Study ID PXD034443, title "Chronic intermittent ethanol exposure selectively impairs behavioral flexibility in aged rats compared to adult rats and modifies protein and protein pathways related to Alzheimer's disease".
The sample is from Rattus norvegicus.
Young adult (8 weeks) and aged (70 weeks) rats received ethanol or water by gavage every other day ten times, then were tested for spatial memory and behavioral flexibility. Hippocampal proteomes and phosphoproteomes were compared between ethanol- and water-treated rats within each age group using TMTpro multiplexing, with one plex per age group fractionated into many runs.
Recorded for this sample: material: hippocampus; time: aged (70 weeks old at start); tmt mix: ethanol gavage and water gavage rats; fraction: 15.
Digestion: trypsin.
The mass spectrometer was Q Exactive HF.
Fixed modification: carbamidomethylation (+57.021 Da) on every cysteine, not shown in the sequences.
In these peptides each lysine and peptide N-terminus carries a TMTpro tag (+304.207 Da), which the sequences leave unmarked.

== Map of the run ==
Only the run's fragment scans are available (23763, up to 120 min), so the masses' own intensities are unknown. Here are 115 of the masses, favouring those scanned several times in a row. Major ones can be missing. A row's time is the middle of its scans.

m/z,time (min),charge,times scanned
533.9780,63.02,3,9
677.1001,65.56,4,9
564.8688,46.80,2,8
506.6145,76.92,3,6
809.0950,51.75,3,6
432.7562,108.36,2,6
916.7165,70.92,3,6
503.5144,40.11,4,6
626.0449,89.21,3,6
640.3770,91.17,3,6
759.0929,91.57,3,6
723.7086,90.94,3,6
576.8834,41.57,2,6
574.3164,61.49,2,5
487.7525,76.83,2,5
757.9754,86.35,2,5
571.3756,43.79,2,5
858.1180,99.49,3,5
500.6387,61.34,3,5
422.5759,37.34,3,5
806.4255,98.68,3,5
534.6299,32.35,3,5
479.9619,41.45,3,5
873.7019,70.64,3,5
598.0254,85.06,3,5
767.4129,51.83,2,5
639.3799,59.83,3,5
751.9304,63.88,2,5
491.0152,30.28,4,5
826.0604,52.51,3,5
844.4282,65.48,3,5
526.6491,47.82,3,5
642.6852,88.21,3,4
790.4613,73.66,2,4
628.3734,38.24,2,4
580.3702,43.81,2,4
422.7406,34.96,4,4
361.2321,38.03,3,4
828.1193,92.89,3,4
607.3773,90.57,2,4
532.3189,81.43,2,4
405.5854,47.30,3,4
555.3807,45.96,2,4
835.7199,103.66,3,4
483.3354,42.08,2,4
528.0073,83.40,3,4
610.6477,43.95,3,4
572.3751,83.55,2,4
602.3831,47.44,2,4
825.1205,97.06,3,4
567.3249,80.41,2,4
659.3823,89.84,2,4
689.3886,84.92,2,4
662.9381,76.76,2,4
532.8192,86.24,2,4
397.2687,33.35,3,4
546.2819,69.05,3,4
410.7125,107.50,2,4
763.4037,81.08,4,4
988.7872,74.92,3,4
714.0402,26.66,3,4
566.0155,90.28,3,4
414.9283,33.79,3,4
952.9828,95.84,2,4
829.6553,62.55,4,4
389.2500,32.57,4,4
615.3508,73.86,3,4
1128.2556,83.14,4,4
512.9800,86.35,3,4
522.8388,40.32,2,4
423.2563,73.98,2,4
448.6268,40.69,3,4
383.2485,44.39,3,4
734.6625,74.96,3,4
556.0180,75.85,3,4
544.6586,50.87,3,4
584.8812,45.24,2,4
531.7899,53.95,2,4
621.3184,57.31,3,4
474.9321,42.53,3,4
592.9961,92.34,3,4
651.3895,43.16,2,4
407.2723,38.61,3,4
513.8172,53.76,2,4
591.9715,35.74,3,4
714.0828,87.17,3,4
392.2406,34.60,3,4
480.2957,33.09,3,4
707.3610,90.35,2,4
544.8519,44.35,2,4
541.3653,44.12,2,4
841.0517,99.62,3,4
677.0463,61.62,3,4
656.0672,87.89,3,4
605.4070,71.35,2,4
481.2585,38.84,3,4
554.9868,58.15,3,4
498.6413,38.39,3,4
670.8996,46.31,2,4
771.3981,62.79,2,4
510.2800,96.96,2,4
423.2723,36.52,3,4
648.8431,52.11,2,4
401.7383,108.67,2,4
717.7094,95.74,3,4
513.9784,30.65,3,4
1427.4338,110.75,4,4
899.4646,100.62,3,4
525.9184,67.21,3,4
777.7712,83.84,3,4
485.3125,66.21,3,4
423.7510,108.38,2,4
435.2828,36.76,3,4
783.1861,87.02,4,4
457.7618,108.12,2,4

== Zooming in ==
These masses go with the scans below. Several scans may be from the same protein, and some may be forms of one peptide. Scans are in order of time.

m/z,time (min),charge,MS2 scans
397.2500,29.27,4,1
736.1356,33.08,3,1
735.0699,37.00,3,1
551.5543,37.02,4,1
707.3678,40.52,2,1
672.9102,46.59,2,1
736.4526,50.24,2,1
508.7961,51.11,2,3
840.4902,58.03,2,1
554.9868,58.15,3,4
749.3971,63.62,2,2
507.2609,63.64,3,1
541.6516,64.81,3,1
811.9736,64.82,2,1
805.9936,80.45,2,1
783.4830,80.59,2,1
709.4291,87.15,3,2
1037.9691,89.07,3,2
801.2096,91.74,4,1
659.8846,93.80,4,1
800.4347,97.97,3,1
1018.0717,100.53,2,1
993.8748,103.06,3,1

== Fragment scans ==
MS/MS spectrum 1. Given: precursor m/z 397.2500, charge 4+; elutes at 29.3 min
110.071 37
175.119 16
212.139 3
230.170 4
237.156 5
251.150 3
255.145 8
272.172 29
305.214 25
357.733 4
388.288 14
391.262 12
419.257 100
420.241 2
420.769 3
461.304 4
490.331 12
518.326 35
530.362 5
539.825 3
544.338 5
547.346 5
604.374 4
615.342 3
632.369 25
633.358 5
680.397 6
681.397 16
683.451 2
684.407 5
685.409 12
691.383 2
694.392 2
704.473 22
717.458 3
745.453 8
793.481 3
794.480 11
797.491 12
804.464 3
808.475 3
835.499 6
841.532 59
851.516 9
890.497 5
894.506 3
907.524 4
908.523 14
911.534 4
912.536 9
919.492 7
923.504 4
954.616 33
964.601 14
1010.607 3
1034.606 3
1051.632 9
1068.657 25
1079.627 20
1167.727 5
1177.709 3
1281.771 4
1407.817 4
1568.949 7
Assignments:
m/z 175.119: y1
m/z 272.172: y2
m/z 704.473: y3
m/z 841.532: y4
m/z 954.616: y5
m/z 1068.657: y6
m/z 1167.727: y7
m/z 419.257: b1
m/z 518.326: b2
m/z 632.369: b3
m/z 745.453: b4
m/z 255.145: y2-NH3
m/z 1051.632: y6-NH3
m/z 615.342: b3-NH3
m/z 391.262: a1
m/z 490.331: a2
m/z 604.374: a3
m/z 717.458: a4
m/z 251.150: int LH
m/z 530.362: int KP
m/z 683.451: int LHK
m/z 797.491: int NLHK
m/z 110.071: imm. H
m/z 305.214: tag ion
Matches: {"NVNLHKPR": "99%"}
Protein: Peroxisomal ATPase PEX1 (Pex1, D3ZZB2)

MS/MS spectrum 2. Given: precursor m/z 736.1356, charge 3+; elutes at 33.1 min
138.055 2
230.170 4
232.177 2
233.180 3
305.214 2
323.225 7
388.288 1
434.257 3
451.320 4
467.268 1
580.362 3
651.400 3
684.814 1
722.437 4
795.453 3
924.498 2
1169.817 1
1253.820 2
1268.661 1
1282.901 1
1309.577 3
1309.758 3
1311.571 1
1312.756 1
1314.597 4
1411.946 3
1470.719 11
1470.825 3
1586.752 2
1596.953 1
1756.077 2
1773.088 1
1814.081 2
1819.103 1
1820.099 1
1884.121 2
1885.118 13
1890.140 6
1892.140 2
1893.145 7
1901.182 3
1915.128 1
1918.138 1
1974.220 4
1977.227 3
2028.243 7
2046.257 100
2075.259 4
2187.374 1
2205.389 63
Assignments:
m/z 451.320: y1
m/z 580.362: y2
m/z 651.400: y3
m/z 795.453: y5
m/z 924.498: y6
m/z 1169.817: b2
m/z 1282.901: b3
m/z 1411.946: b4
m/z 1756.077: b8
m/z 305.214: tag ion
Matches: {"KKLEGSAEK": "90%"}
Protein: H1.10 linker histone (H1f10, D3ZIX4)

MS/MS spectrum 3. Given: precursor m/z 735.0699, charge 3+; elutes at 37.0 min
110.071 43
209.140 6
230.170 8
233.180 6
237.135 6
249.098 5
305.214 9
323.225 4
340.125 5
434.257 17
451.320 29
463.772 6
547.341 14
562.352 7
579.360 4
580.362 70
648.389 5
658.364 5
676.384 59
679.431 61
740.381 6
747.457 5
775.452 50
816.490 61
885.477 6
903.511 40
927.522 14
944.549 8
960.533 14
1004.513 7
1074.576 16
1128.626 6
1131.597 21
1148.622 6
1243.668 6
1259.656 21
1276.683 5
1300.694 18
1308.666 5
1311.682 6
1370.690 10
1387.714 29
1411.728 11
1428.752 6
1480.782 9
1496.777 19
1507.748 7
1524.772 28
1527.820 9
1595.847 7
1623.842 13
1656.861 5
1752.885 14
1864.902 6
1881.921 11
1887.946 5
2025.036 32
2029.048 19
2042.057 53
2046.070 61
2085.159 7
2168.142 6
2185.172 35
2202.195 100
Assignments:
m/z 451.320: y1
m/z 580.362: y2
m/z 679.431: y3
m/z 816.490: y4
m/z 944.549: y5
m/z 1243.668: y8
m/z 1300.694: y9
m/z 1428.752: y10
m/z 1527.820: y11
m/z 1656.861: y12
m/z 885.477: y13²⁺
m/z 434.257: b1
m/z 547.341: b2
m/z 676.384: b3
m/z 775.452: b4
m/z 903.511: b5
m/z 960.533: b6
m/z 1074.576: b7
m/z 1131.597: b8
m/z 1259.656: b9
m/z 1387.714: b10
m/z 1524.772: b11
m/z 1623.842: b12
m/z 1752.885: b13
m/z 562.352: y2-H2O
m/z 927.522: y5-NH3
m/z 463.772: y5-H2O²⁺
m/z 1411.728: y10-NH3
m/z 1370.690: b10-NH3
m/z 1507.748: b11-NH3
m/z 648.389: a3
m/z 747.457: a4
m/z 1496.777: a11
m/z 1595.847: a12
m/z 209.140: int HV-CO
m/z 237.135: int HV
m/z 110.071: imm. H
m/z 305.214: tag ion
Matches: {"ELEVQGNGQQHVEK": "99%"}
Protein: Plexin-A2 (Plxna2, D3ZWP6)

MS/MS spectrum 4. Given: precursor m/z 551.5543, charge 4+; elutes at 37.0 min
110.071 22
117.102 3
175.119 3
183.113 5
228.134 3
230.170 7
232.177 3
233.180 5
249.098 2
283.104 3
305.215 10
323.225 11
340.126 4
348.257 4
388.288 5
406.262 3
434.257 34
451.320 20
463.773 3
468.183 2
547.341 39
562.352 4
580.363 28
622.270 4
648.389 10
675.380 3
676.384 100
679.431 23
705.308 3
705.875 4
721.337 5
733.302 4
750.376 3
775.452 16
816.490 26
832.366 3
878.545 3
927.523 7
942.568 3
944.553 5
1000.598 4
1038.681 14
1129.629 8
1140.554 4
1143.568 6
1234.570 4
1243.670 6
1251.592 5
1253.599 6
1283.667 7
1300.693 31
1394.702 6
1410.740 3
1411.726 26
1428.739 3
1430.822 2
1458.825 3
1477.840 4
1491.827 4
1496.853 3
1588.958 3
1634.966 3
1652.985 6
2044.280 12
The same neutral mass as scan 3, at another charge and at about the same time. Shared peaks include scan 3's y1, y2, y3, y4, y5, y8, y9 and y10.
Assignments:
m/z 451.320: y1
m/z 580.363: y2
m/z 679.431: y3
m/z 816.490: y4
m/z 944.553: y5
m/z 1129.629: y7
m/z 1243.670: y8
m/z 1300.693: y9
m/z 1428.739: y10
m/z 434.257: b1
m/z 547.341: b2
m/z 676.384: b3
m/z 775.452: b4
m/z 562.352: y2-H2O
m/z 927.523: y5-NH3
m/z 463.773: y5-H2O²⁺
m/z 1283.667: y9-NH3
m/z 1410.740: y10-H2O
m/z 1411.726: y10-NH3
m/z 705.875: y10-H2O²⁺
m/z 406.262: a1
m/z 648.389: a3
m/z 228.134: int VQ
m/z 110.071: imm. H
m/z 305.215: tag ion
Matches: {"ELEVQGNGQQHVEK": "99%"}
Protein: Plexin-A2 (Plxna2, D3ZWP6)

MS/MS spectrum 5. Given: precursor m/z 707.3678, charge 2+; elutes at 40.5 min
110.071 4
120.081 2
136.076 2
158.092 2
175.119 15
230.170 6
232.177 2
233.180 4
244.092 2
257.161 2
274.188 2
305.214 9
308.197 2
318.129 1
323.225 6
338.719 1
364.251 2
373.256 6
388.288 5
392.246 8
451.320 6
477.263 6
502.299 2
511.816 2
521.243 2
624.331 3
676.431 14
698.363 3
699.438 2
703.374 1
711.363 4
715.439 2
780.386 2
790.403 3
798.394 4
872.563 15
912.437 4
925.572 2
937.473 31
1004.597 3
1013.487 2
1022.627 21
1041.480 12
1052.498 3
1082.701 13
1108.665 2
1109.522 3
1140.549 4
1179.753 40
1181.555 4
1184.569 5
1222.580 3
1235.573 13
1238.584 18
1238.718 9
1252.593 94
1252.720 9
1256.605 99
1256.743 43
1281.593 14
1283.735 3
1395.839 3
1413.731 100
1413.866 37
Assignments:
m/z 175.119: y1
m/z 274.188: y2
m/z 373.256: y3
m/z 502.299: y4
m/z 703.374: y6
m/z 790.403: y7
m/z 937.473: y8
m/z 1052.498: y9
m/z 477.263: b2
m/z 624.331: b3
m/z 711.363: b4
m/z 798.394: b5
m/z 912.437: b6
m/z 1041.480: b7
m/z 1140.549: b8
m/z 158.092: y1-NH3
m/z 257.161: y2-NH3
m/z 780.386: b5-H2O
m/z 1222.580: b9-NH3
m/z 1013.487: a7
m/z 698.363: prec-H2O²⁺
m/z 1413.731: prec
m/z 120.081: imm. F
m/z 305.214: tag ion
Matches: {"GDFSSNEVVR": "90%"}
Protein: FERM domain containing 4A (Frmd4a, A0A8I6AR03)

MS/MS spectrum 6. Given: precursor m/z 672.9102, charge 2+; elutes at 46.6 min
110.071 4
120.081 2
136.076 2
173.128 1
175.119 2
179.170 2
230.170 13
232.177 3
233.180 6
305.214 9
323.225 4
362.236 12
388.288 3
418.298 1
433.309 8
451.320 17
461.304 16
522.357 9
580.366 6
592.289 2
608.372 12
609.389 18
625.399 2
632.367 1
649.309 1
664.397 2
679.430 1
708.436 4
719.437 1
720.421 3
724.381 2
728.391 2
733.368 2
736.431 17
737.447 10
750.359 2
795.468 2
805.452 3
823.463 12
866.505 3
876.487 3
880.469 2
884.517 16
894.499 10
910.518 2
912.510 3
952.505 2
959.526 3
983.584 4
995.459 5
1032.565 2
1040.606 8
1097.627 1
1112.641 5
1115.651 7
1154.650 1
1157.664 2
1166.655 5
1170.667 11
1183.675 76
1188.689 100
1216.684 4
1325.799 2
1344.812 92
Assignments:
m/z 451.320: y1
m/z 522.357: y2
m/z 609.389: y3
m/z 737.447: y4
m/z 884.517: y5
m/z 983.584: y6
m/z 362.236: b1
m/z 461.304: b2
m/z 608.372: b3
m/z 736.431: b4
m/z 823.463: b5
m/z 894.499: b6
m/z 719.437: y4-H2O
m/z 720.421: y4-NH3
m/z 866.505: y5-H2O
m/z 805.452: b5-H2O
m/z 876.487: b6-H2O
m/z 433.309: a2
m/z 708.436: a4
m/z 795.468: a5
m/z 664.397: prec-NH3²⁺
m/z 1344.812: prec
m/z 120.081: imm. F
m/z 305.214: tag ion
Matches: {"GVFQSAK": "99%"}
Protein: Cytochrome c oxidase subunit 6C-2 (Cox6c2, P11951)

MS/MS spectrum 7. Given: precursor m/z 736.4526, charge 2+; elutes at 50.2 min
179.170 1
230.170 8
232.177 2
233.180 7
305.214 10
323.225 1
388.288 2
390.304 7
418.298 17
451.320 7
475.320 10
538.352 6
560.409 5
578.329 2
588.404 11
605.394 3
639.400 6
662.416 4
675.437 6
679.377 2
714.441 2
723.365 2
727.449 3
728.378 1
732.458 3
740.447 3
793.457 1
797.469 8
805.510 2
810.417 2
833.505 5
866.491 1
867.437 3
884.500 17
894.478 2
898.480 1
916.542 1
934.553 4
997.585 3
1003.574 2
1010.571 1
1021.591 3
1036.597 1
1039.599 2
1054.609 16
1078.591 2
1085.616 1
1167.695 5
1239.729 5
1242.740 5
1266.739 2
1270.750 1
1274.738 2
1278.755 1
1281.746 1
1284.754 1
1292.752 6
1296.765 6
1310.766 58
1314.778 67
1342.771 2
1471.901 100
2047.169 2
Assignments:
m/z 451.320: y1
m/z 538.352: y2
m/z 639.400: y3
m/z 740.447: y4
m/z 797.469: y5
m/z 884.500: y6
m/z 997.585: y7
m/z 1054.609: y8
m/z 418.298: b1
m/z 475.320: b2
m/z 588.404: b3
m/z 675.437: b4
m/z 732.458: b5
m/z 833.505: b6
m/z 934.553: b7
m/z 1021.591: b8
m/z 866.491: y6-H2O
m/z 1036.597: y8-H2O
m/z 714.441: b5-H2O
m/z 916.542: b7-H2O
m/z 1003.574: b8-H2O
m/z 390.304: a1
m/z 560.409: a3
m/z 805.510: a6
m/z 727.449: prec-H2O²⁺
m/z 1471.901: prec
m/z 305.214: tag ion
Matches: {"LGISGTTSK": "99%"}
Protein: Clathrin coat assembly protein AP180 (Snap91, Q05140)

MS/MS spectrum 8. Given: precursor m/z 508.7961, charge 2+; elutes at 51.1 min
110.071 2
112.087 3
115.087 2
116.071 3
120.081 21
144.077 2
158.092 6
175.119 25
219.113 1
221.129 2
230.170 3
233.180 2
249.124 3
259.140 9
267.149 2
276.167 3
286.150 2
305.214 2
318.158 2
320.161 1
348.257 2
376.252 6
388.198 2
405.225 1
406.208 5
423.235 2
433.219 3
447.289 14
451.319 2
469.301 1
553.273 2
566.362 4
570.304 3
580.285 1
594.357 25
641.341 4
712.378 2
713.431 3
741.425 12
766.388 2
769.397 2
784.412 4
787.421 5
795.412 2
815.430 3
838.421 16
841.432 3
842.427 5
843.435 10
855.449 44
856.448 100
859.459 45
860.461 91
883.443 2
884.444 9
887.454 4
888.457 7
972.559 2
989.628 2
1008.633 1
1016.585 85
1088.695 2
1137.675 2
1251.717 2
Assignments: nothing assigned
Matches: unidentified

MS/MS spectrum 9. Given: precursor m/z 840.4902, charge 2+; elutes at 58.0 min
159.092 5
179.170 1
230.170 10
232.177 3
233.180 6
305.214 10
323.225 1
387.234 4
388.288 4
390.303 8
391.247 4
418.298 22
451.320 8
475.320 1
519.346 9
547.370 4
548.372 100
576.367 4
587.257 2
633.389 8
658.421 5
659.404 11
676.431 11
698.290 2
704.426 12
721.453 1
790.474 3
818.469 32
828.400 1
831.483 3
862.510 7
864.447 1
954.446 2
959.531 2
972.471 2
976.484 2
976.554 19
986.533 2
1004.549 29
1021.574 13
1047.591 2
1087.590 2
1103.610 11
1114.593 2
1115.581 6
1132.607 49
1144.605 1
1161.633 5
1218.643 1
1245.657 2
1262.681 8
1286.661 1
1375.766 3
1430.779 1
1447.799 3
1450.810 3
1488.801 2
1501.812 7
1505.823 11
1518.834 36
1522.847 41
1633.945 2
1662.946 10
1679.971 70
Assignments:
m/z 451.320: y1
m/z 548.372: y2
m/z 676.431: y3
m/z 862.510: y4
m/z 976.554: y5
m/z 1047.591: y6
m/z 1161.633: y8
m/z 1262.681: y9
m/z 418.298: b1
m/z 519.346: b2
m/z 576.367: b3
m/z 633.389: b4
m/z 704.426: b5
m/z 818.469: b6
m/z 1004.549: b7
m/z 1132.607: b8
m/z 658.421: y3-H2O
m/z 659.404: y3-NH3
m/z 959.531: y5-NH3
m/z 1087.590: y7-NH3
m/z 1144.605: y8-NH3
m/z 1245.657: y9-NH3
m/z 986.533: b7-H2O
m/z 1114.593: b8-H2O
m/z 1115.581: b8-NH3
m/z 390.303: a1
m/z 790.474: a6
m/z 831.483: prec-H2O²⁺
m/z 1679.971: prec
m/z 159.092: imm. W
m/z 305.214: tag ion
Matches: {"LTGGANWQPK": "99%"}
Protein: Clathrin coat assembly protein AP180 (Snap91, Q05140)

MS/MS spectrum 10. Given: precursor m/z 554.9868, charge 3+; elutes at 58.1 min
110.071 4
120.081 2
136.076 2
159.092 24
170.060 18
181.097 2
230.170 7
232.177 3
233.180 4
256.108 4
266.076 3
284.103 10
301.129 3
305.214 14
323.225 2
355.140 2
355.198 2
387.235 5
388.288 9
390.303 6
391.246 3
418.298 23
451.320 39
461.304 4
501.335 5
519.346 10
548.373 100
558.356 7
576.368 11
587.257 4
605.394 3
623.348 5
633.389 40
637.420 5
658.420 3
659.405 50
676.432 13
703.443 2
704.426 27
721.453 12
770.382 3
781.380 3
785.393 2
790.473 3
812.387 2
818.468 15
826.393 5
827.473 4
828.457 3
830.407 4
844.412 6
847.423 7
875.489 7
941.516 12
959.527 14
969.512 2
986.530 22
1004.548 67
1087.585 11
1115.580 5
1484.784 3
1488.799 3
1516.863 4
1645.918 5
Assignments: nothing assigned
Matches: none found

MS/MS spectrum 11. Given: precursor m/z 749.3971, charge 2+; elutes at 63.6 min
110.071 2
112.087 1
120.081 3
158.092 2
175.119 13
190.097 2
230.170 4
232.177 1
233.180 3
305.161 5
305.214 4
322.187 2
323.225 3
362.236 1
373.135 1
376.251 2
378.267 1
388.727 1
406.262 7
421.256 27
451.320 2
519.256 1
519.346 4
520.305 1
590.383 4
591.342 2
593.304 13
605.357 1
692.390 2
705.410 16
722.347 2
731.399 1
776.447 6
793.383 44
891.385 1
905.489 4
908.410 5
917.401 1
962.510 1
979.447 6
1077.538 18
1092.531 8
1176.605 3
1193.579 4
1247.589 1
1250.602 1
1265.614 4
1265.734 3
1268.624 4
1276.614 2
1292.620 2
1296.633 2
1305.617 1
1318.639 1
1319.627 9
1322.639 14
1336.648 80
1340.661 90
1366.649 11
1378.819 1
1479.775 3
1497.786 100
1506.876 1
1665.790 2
Assignments:
m/z 175.119: y1
m/z 322.187: y2
m/z 421.256: y3
m/z 593.304: y5
m/z 722.347: y6
m/z 793.383: y7
m/z 908.410: y8
m/z 979.447: y9
m/z 1092.531: y10
m/z 406.262: b1
m/z 519.346: b2
m/z 590.383: b3
m/z 705.410: b4
m/z 776.447: b5
m/z 905.489: b6
m/z 962.510: b7
m/z 1077.538: b8
m/z 1176.605: b9
m/z 158.092: y1-NH3
m/z 305.161: y2-NH3
m/z 519.256: y4-NH3
m/z 891.385: y8-NH3
m/z 378.267: a1
m/z 1497.786: prec
m/z 373.135: int DAEG
m/z 112.087: imm. R-NH3
m/z 120.081: imm. F
m/z 305.214: tag ion
Matches: {"TLADAEGDVFR": "99%"}
Protein: Methylmalonate-semialdehyde/malonate-semialdehyde dehydrogenase [acylating], mitochondrial (Aldh6a1, Q02253)

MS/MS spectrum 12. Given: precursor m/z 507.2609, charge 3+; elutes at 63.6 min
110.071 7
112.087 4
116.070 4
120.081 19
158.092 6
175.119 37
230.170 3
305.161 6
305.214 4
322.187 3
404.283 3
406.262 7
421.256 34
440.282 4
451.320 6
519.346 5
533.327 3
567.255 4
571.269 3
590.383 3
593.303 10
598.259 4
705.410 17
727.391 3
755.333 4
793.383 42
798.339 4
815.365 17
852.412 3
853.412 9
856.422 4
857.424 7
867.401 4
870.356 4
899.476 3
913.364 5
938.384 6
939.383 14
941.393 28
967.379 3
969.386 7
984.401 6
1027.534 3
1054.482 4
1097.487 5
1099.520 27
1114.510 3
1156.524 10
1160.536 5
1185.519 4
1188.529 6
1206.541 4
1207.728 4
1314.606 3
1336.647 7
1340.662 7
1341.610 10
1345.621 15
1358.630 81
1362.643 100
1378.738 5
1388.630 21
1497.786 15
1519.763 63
Relative to scan 11, this peptide measures about 21.98 Da heavier. The peaks in common include scan 11's b1, b2, b3, b4, y1, y2, y3 and y5. Shifted by that mass: scan 11's b8 to 1099.520, y7 to 815.365, y10 to 1114.510.
Assignments:
m/z 175.119: y1
m/z 322.187: y2
m/z 421.256: y3
m/z 593.303: y5
m/z 815.365: y7
m/z 1114.510: y10
m/z 406.262: b1
m/z 519.346: b2
m/z 590.383: b3
m/z 705.410: b4
m/z 1099.520: b8
m/z 158.092: y1-NH3
m/z 305.161: y2-NH3
m/z 798.339: y7-NH3
m/z 913.364: y8-NH3
m/z 984.401: y9-NH3
m/z 1097.487: y10-NH3
m/z 1519.763: prec
m/z 112.087: imm. R-NH3
m/z 120.081: imm. F
m/z 305.214: tag ion
Matches: {"TLADAEGDVFR with a sodium ion in place of a proton (+21.982 Da); the site is not settled": "90%"}
Protein: Methylmalonate-semialdehyde/malonate-semialdehyde dehydrogenase [acylating], mitochondrial (Aldh6a1, Q02253)

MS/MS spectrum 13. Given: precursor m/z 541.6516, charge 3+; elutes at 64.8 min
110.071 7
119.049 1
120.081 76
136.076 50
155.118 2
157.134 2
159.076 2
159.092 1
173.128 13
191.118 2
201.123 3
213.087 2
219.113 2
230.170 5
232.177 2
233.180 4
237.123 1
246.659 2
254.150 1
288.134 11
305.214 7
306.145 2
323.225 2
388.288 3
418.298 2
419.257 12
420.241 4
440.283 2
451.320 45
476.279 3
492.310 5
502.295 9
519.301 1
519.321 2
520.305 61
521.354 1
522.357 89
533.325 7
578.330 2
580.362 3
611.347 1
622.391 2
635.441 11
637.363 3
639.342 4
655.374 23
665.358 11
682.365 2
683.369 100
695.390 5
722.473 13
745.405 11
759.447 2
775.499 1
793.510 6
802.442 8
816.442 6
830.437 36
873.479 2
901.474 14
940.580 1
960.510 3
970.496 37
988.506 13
Assignments:
m/z 451.320: y1
m/z 522.357: y2
m/z 635.441: y3
m/z 722.473: y4
m/z 793.510: y5
m/z 940.580: y6
m/z 419.257: b1
m/z 520.305: b2
m/z 683.369: b3
m/z 830.437: b4
m/z 901.474: b5
m/z 988.506: b6
m/z 775.499: y5-H2O
m/z 502.295: b2-H2O
m/z 665.358: b3-H2O
m/z 970.496: b6-H2O
m/z 492.310: a2
m/z 655.374: a3
m/z 802.442: a4
m/z 873.479: a5
m/z 960.510: a6
m/z 159.076: int AS
m/z 173.128: int SI-CO
m/z 191.118: int FA-CO
m/z 201.123: int SI
m/z 219.113: int FA
m/z 288.134: int FAS-H2O
m/z 306.145: int FAS
m/z 120.081: imm. F
m/z 136.076: imm. Y
m/z 305.214: tag ion
Matches: {"NTYFASIAK": "99%"}
Protein: Medium-chain specific acyl-CoA dehydrogenase, mitochondrial (Acadm, P08503)

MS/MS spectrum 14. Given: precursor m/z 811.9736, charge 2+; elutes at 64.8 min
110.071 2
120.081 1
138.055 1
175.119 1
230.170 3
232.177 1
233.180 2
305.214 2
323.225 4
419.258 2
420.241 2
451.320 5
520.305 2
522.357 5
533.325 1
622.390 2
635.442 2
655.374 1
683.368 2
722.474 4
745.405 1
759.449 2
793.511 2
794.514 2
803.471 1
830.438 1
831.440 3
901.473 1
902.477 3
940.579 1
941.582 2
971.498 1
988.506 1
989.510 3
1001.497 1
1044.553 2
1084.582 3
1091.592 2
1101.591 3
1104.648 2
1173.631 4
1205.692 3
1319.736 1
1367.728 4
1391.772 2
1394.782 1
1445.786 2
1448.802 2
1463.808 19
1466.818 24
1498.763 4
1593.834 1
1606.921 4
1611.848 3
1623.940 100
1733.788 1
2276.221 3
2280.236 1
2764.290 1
The same neutral mass as scan 13, in a different charge state and at about the same time. Shared peaks include scan 13's b5, b6, y1, y2, y3, y4, y5 and y6.
Assignments:
m/z 451.320: y1
m/z 522.357: y2
m/z 635.442: y3
m/z 722.474: y4
m/z 793.511: y5
m/z 940.579: y6
m/z 419.258: b1
m/z 520.305: b2
m/z 683.368: b3
m/z 830.438: b4
m/z 901.473: b5
m/z 988.506: b6
m/z 1101.591: b7
m/z 655.374: a3
m/z 120.081: imm. F
m/z 305.214: tag ion
Matches: {"NTYFASIAK": "99%"}
Protein: Medium-chain specific acyl-CoA dehydrogenase, mitochondrial (Acadm, P08503)

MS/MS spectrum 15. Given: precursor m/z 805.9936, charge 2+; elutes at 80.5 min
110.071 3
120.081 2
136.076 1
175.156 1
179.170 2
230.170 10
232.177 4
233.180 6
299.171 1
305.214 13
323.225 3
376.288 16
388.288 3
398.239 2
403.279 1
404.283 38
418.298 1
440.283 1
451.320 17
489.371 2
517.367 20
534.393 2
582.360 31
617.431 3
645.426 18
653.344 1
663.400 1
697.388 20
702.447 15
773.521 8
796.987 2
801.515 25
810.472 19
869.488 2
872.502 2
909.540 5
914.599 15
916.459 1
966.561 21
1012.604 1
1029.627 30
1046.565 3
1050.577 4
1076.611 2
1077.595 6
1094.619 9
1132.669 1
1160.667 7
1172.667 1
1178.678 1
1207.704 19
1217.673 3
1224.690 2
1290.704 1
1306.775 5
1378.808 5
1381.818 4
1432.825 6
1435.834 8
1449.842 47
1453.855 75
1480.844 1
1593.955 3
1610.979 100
Assignments:
m/z 451.320: y1
m/z 582.360: y2
m/z 697.388: y3
m/z 810.472: y4
m/z 909.540: y5
m/z 966.561: y6
m/z 1094.619: y7
m/z 1207.704: y8
m/z 404.283: b1
m/z 517.367: b2
m/z 645.426: b3
m/z 702.447: b4
m/z 801.515: b5
m/z 914.599: b6
m/z 1029.627: b7
m/z 1160.667: b8
m/z 1076.611: y7-H2O
m/z 1077.595: y7-NH3
m/z 1012.604: b7-NH3
m/z 376.288: a1
m/z 489.371: a2
m/z 617.431: a3
m/z 773.521: a5
m/z 1132.669: a8
m/z 796.987: prec-H2O²⁺
m/z 1610.979: prec
m/z 299.171: int LQG
m/z 398.239: int LQGV
m/z 305.214: tag ion
Matches: {"VLQGVIDMK": "99%"}
Protein: Armadillo repeat-containing protein 8 (Armc8, F1M943)

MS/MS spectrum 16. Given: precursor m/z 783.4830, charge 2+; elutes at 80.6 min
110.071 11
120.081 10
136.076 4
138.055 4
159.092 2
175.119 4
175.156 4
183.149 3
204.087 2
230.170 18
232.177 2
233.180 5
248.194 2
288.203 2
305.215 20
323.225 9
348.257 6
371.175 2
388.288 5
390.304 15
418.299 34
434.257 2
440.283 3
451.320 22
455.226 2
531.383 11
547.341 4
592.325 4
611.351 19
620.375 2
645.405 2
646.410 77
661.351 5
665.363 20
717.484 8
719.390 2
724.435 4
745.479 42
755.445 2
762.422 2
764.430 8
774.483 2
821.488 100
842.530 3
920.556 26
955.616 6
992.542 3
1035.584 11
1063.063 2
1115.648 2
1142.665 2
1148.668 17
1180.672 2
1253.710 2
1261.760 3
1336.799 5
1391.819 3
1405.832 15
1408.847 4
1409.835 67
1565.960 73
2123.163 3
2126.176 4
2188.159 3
Assignments:
m/z 451.320: y1
m/z 611.351: y2
m/z 724.435: y3
m/z 821.488: y4
m/z 920.556: y5
m/z 1035.584: y6
m/z 1148.668: y7
m/z 418.299: b1
m/z 531.383: b2
m/z 646.410: b3
m/z 745.479: b4
m/z 842.530: b5
m/z 955.616: b6
m/z 1115.648: b7
m/z 390.304: a1
m/z 717.484: a4
m/z 774.483: prec-H2O²⁺
m/z 1565.960: prec
m/z 371.175: int PLC
m/z 305.215: tag ion
Matches: {"ILDVPLCK": "99%"}
Protein: Folate receptor 1 (Adult), isoform CRA_b (Folr1, A6I6X2)

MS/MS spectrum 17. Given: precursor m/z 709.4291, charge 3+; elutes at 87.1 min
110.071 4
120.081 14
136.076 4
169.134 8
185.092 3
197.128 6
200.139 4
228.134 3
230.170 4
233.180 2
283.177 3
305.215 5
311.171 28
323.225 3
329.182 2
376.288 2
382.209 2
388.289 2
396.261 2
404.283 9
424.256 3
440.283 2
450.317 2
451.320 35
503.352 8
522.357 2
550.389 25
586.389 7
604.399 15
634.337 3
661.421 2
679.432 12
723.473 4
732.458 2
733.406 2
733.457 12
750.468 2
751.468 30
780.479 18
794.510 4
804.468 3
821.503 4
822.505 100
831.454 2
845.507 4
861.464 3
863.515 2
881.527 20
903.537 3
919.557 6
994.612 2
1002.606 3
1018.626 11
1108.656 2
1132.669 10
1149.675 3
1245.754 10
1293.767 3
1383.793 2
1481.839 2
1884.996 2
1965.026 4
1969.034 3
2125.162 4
Assignments:
m/z 451.320: y1
m/z 550.389: y2
m/z 679.432: y3
m/z 780.479: y4
m/z 881.527: y5
m/z 994.612: y6
m/z 1108.656: y7
m/z 404.283: b1
m/z 503.352: b2
m/z 604.399: b3
m/z 751.468: b4
m/z 822.505: b5
m/z 919.557: b6
m/z 1018.626: b7
m/z 1132.669: b8
m/z 1245.754: b9
m/z 661.421: y3-H2O
m/z 863.515: y5-H2O
m/z 586.389: b3-H2O
m/z 733.457: b4-H2O
m/z 376.288: a1
m/z 723.473: a4
m/z 794.510: a5
m/z 169.134: int PV-CO
m/z 197.128: int PV
m/z 200.139: int NI-CO
m/z 228.134: int NI
m/z 311.171: int PVN
m/z 329.182: int NIT
m/z 382.209: int APVN
m/z 424.256: int PVNI
m/z 120.081: imm. F
m/z 305.215: tag ion
Matches: {"VVTFAPVNITTEVK": "99%"}
Protein: Elongation factor 1-alpha 2 (Eef1a2, P62632)

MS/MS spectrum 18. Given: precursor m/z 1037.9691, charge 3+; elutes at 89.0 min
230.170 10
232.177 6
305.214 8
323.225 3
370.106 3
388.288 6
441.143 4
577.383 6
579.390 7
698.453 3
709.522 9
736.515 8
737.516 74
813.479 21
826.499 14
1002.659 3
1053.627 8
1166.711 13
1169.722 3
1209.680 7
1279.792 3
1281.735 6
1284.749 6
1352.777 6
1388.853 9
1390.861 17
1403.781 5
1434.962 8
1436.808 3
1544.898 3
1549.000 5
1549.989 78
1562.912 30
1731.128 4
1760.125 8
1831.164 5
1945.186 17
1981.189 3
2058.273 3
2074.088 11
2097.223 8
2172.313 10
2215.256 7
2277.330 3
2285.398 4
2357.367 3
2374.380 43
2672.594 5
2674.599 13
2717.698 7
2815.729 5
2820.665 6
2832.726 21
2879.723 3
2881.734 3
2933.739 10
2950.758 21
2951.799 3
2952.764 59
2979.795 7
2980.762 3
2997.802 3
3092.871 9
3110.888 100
Assignments:
m/z 826.499: y4
m/z 1053.627: y6
m/z 1166.711: y7
m/z 1281.735: y8
m/z 1352.777: y9
m/z 1562.912: y11
m/z 737.516: b1
m/z 1002.659: b4
m/z 1434.962: b5
m/z 1549.989: b6
m/z 1760.125: b8
m/z 1831.164: b9
m/z 1544.898: y11-H2O
m/z 2357.367: y16-H2O
m/z 2815.729: b15-H2O
m/z 709.522: a1
m/z 698.453: int PPAK
m/z 813.479: int PPAKD
m/z 305.214: tag ion
Matches: {"KPPAKDPLADLNIKDFL": "99%"}
Protein: Clathrin coat assembly protein AP180 (Snap91, Q05140)

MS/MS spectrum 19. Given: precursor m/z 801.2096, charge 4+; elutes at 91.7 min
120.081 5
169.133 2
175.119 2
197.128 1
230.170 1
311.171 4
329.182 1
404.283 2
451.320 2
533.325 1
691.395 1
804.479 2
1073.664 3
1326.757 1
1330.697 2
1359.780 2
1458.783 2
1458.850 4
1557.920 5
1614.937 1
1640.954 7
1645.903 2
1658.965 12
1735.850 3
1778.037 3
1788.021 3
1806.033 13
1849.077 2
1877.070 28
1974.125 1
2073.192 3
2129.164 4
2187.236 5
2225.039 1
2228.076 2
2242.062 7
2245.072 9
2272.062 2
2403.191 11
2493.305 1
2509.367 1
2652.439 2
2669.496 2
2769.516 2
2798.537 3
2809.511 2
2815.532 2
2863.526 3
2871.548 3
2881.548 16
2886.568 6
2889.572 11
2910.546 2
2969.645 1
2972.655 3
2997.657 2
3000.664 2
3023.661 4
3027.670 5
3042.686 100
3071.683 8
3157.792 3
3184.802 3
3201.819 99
Assignments:
m/z 451.320: y1
m/z 1326.757: y9
m/z 1645.903: y12
m/z 2129.164: y17
m/z 2669.496: y22
m/z 2798.537: y23
m/z 404.283: b1
m/z 533.325: b2
m/z 691.395: b4
m/z 804.479: b5
m/z 1073.664: b7
m/z 2652.439: b22
m/z 3201.819: prec
m/z 120.081: imm. F
Matches: {"VETGILRPGMVVTFAPVNITTEVK, carrying a sodium ion in place of a proton (+21.982 Da) at an undetermined site": "40%", "another sequence or form": "60%"}
Protein: Elongation factor 1-alpha 2 (Eef1a2, P62632), if the peptide is right

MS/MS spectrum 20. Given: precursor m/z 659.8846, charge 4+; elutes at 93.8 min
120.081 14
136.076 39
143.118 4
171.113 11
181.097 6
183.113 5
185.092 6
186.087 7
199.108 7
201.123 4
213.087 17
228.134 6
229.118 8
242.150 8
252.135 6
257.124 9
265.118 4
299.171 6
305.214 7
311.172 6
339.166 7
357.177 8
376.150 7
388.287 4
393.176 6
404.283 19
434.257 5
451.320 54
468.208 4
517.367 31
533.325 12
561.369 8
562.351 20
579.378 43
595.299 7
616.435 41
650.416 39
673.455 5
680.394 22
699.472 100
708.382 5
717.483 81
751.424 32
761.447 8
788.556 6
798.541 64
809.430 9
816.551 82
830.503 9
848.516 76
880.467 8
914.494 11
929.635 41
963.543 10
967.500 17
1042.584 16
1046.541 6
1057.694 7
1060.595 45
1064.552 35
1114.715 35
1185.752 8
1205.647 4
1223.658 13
Assignments:
m/z 451.320: y1
m/z 579.378: y2
m/z 650.416: y3
m/z 848.516: y5
m/z 963.543: y6
m/z 1060.595: y7
m/z 1223.658: y8
m/z 404.283: b1
m/z 517.367: b2
m/z 616.435: b3
m/z 717.483: b4
m/z 816.551: b5
m/z 929.635: b6
m/z 1057.694: b7
m/z 1114.715: b8
m/z 1185.752: b9
m/z 561.369: y2-H2O
m/z 562.351: y2-NH3
m/z 830.503: y5-H2O
m/z 1042.584: y7-H2O
m/z 1205.647: y8-H2O
m/z 699.472: b4-H2O
m/z 798.541: b5-H2O
m/z 788.556: a5
m/z 143.118: int AV-CO
m/z 171.113: int AV
m/z 181.097: int PT-H2O
m/z 183.113: int VT-H2O
m/z 185.092: int PD-CO
m/z 186.087: int QG
m/z 199.108: int PT
m/z 201.123: int VT
m/z 213.087: int PD
m/z 228.134: int GAV
m/z 229.118: int VE
m/z 242.150: int IQ
m/z 257.124: int QGA
m/z 299.171: int IQG
m/z 357.177: int GAVE
m/z 376.150: int YPD
m/z 136.076: imm. Y
m/z 305.214: tag ion
Matches: {"VLVTVIQGAVEYPDPTAQK": "99%"}
Protein: Exportin-T (Xpot, A0A8I5ZT11)

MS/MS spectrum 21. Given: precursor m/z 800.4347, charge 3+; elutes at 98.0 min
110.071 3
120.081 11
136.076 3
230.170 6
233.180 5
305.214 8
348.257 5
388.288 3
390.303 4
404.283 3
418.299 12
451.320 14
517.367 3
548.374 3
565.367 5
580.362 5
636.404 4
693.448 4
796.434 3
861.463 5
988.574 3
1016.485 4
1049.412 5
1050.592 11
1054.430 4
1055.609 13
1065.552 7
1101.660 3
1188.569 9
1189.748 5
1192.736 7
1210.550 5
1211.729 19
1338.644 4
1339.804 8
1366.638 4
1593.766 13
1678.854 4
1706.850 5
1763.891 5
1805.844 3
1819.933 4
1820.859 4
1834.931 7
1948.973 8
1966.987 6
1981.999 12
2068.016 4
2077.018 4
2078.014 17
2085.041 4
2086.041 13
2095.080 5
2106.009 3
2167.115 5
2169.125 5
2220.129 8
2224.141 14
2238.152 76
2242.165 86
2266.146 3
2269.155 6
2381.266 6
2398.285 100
Assignments:
m/z 451.320: y1
m/z 580.362: y2
m/z 693.448: y3
m/z 1189.748: y8
m/z 1763.891: y12
m/z 1834.931: y13
m/z 1981.999: y14
m/z 418.299: b1
m/z 565.367: b2
m/z 636.404: b3
m/z 796.434: b4
m/z 1210.550: b7
m/z 1366.638: b9
m/z 1593.766: b11
m/z 1706.850: b12
m/z 1819.933: b13
m/z 1948.973: b14
m/z 390.303: a1
m/z 1338.644: a9
m/z 1678.854: a12
m/z 120.081: imm. F
m/z 136.076: imm. Y
m/z 305.214: tag ion
Matches: {"LFACYNDGVINLLEK with a sodium ion in place of a proton (+21.982 Da) (unlocalised)": "90%"}
Protein: Clathrin coat assembly protein AP180 (Snap91, Q05140)

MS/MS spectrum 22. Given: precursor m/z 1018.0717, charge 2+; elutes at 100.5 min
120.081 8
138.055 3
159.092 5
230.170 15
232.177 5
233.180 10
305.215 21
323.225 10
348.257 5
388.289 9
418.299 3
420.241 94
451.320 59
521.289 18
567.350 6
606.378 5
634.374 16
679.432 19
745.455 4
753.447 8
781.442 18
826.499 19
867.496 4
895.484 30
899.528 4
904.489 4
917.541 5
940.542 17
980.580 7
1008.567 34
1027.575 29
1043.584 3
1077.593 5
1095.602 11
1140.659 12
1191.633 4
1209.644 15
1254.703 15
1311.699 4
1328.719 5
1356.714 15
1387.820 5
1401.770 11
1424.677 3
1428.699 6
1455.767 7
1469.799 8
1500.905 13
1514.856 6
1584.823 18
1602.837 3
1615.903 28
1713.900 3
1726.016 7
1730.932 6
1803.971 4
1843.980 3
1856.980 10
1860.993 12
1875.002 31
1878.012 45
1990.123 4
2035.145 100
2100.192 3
Assignments:
m/z 451.320: y1
m/z 679.432: y3
m/z 826.499: y4
m/z 940.542: y5
m/z 1027.575: y6
m/z 1140.659: y7
m/z 1254.703: y8
m/z 1401.770: y9
m/z 1514.856: y10
m/z 1615.903: y11
m/z 420.241: b1
m/z 521.289: b2
m/z 634.374: b3
m/z 781.442: b4
m/z 895.484: b5
m/z 1008.567: b6
m/z 1095.602: b7
m/z 1209.644: b8
m/z 1356.714: b9
m/z 1469.799: b10
m/z 1584.823: b11
m/z 1077.593: b7-H2O
m/z 1191.633: b8-H2O
m/z 606.378: a3
m/z 753.447: a4
m/z 867.496: a5
m/z 980.580: a6
m/z 1328.719: a9
m/z 2035.145: prec
m/z 120.081: imm. F
m/z 305.215: tag ion
Matches: {"N[Deamidated]TLFNLSNFLDK": "99%"}
Protein: Clathrin coat assembly protein AP180 (Snap91, Q05140) (or a close relative)

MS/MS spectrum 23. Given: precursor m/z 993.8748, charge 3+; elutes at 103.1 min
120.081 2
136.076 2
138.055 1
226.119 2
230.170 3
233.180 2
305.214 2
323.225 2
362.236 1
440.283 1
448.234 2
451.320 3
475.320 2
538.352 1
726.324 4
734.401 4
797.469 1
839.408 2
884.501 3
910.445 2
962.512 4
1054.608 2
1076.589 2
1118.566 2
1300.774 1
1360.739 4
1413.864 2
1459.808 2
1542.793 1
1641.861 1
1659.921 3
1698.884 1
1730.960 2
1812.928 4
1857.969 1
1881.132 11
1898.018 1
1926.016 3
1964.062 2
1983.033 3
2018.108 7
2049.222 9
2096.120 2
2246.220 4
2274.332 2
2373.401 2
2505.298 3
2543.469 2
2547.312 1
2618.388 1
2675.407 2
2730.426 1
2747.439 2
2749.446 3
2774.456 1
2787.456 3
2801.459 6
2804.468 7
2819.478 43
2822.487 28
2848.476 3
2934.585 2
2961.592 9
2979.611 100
Assignments: nothing assigned
Matches: no confident match

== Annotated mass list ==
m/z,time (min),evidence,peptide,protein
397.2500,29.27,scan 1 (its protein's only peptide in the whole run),NVNLHKPR,Pex1 (rests on one peptide)
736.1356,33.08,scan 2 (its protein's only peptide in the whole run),KKLEGSAEK,H1f10 (rests on one peptide)
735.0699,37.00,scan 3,ELEVQGNGQQHVEK,Plxna2
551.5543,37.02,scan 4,ELEVQGNGQQHVEK,Plxna2
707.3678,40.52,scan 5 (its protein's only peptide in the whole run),GDFSSNEVVR,Frmd4a (rests on one peptide)
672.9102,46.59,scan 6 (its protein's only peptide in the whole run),GVFQSAK,Cox6c2 (rests on one peptide)
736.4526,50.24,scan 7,LGISGTTSK,Snap91
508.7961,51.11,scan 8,unassigned,-
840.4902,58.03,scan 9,LTGGANWQPK,Snap91
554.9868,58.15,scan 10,unassigned,-
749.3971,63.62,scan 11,TLADAEGDVFR,Aldh6a1
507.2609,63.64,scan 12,TLADAEGDVFR with a sodium ion in place of a proton (+21.982 Da); the site is not settled,Aldh6a1
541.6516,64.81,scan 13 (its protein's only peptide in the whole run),NTYFASIAK,Acadm (rests on one peptide)
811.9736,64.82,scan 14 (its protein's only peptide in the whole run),NTYFASIAK,Acadm (rests on one peptide)
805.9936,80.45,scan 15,VLQGVIDMK,Armc8
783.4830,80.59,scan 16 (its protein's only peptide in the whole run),ILDVPLCK,Folr1 (rests on one peptide)
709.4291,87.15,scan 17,VVTFAPVNITTEVK,Eef1a2
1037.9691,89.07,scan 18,KPPAKDPLADLNIKDFL,Snap91
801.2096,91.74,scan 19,"VETGILRPGMVVTFAPVNITTEVK plus a sodium ion in place of a proton (+21.982 Da), site not determined (only a guess)","Eef1a2, if the peptide is right"
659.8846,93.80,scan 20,VLVTVIQGAVEYPDPTAQK,Xpot
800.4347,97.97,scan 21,LFACYNDGVINLLEK + a sodium ion in place of a proton (+21.982 Da) (site open),Snap91
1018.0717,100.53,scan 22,N[Deamidated]TLFNLSNFLDK,Snap91 (or a close relative)
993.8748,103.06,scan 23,unassigned,-

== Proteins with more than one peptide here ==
- Scans 7, 9, 18, 21 and 22: 5 peptides of Clathrin coat assembly protein AP180 (Snap91, Q05140). These scans cover residues 101-112, 207-221, 780-788, 801-810 and 899-915 of its 915 residues. 1 of the peptides could also come from a close relative.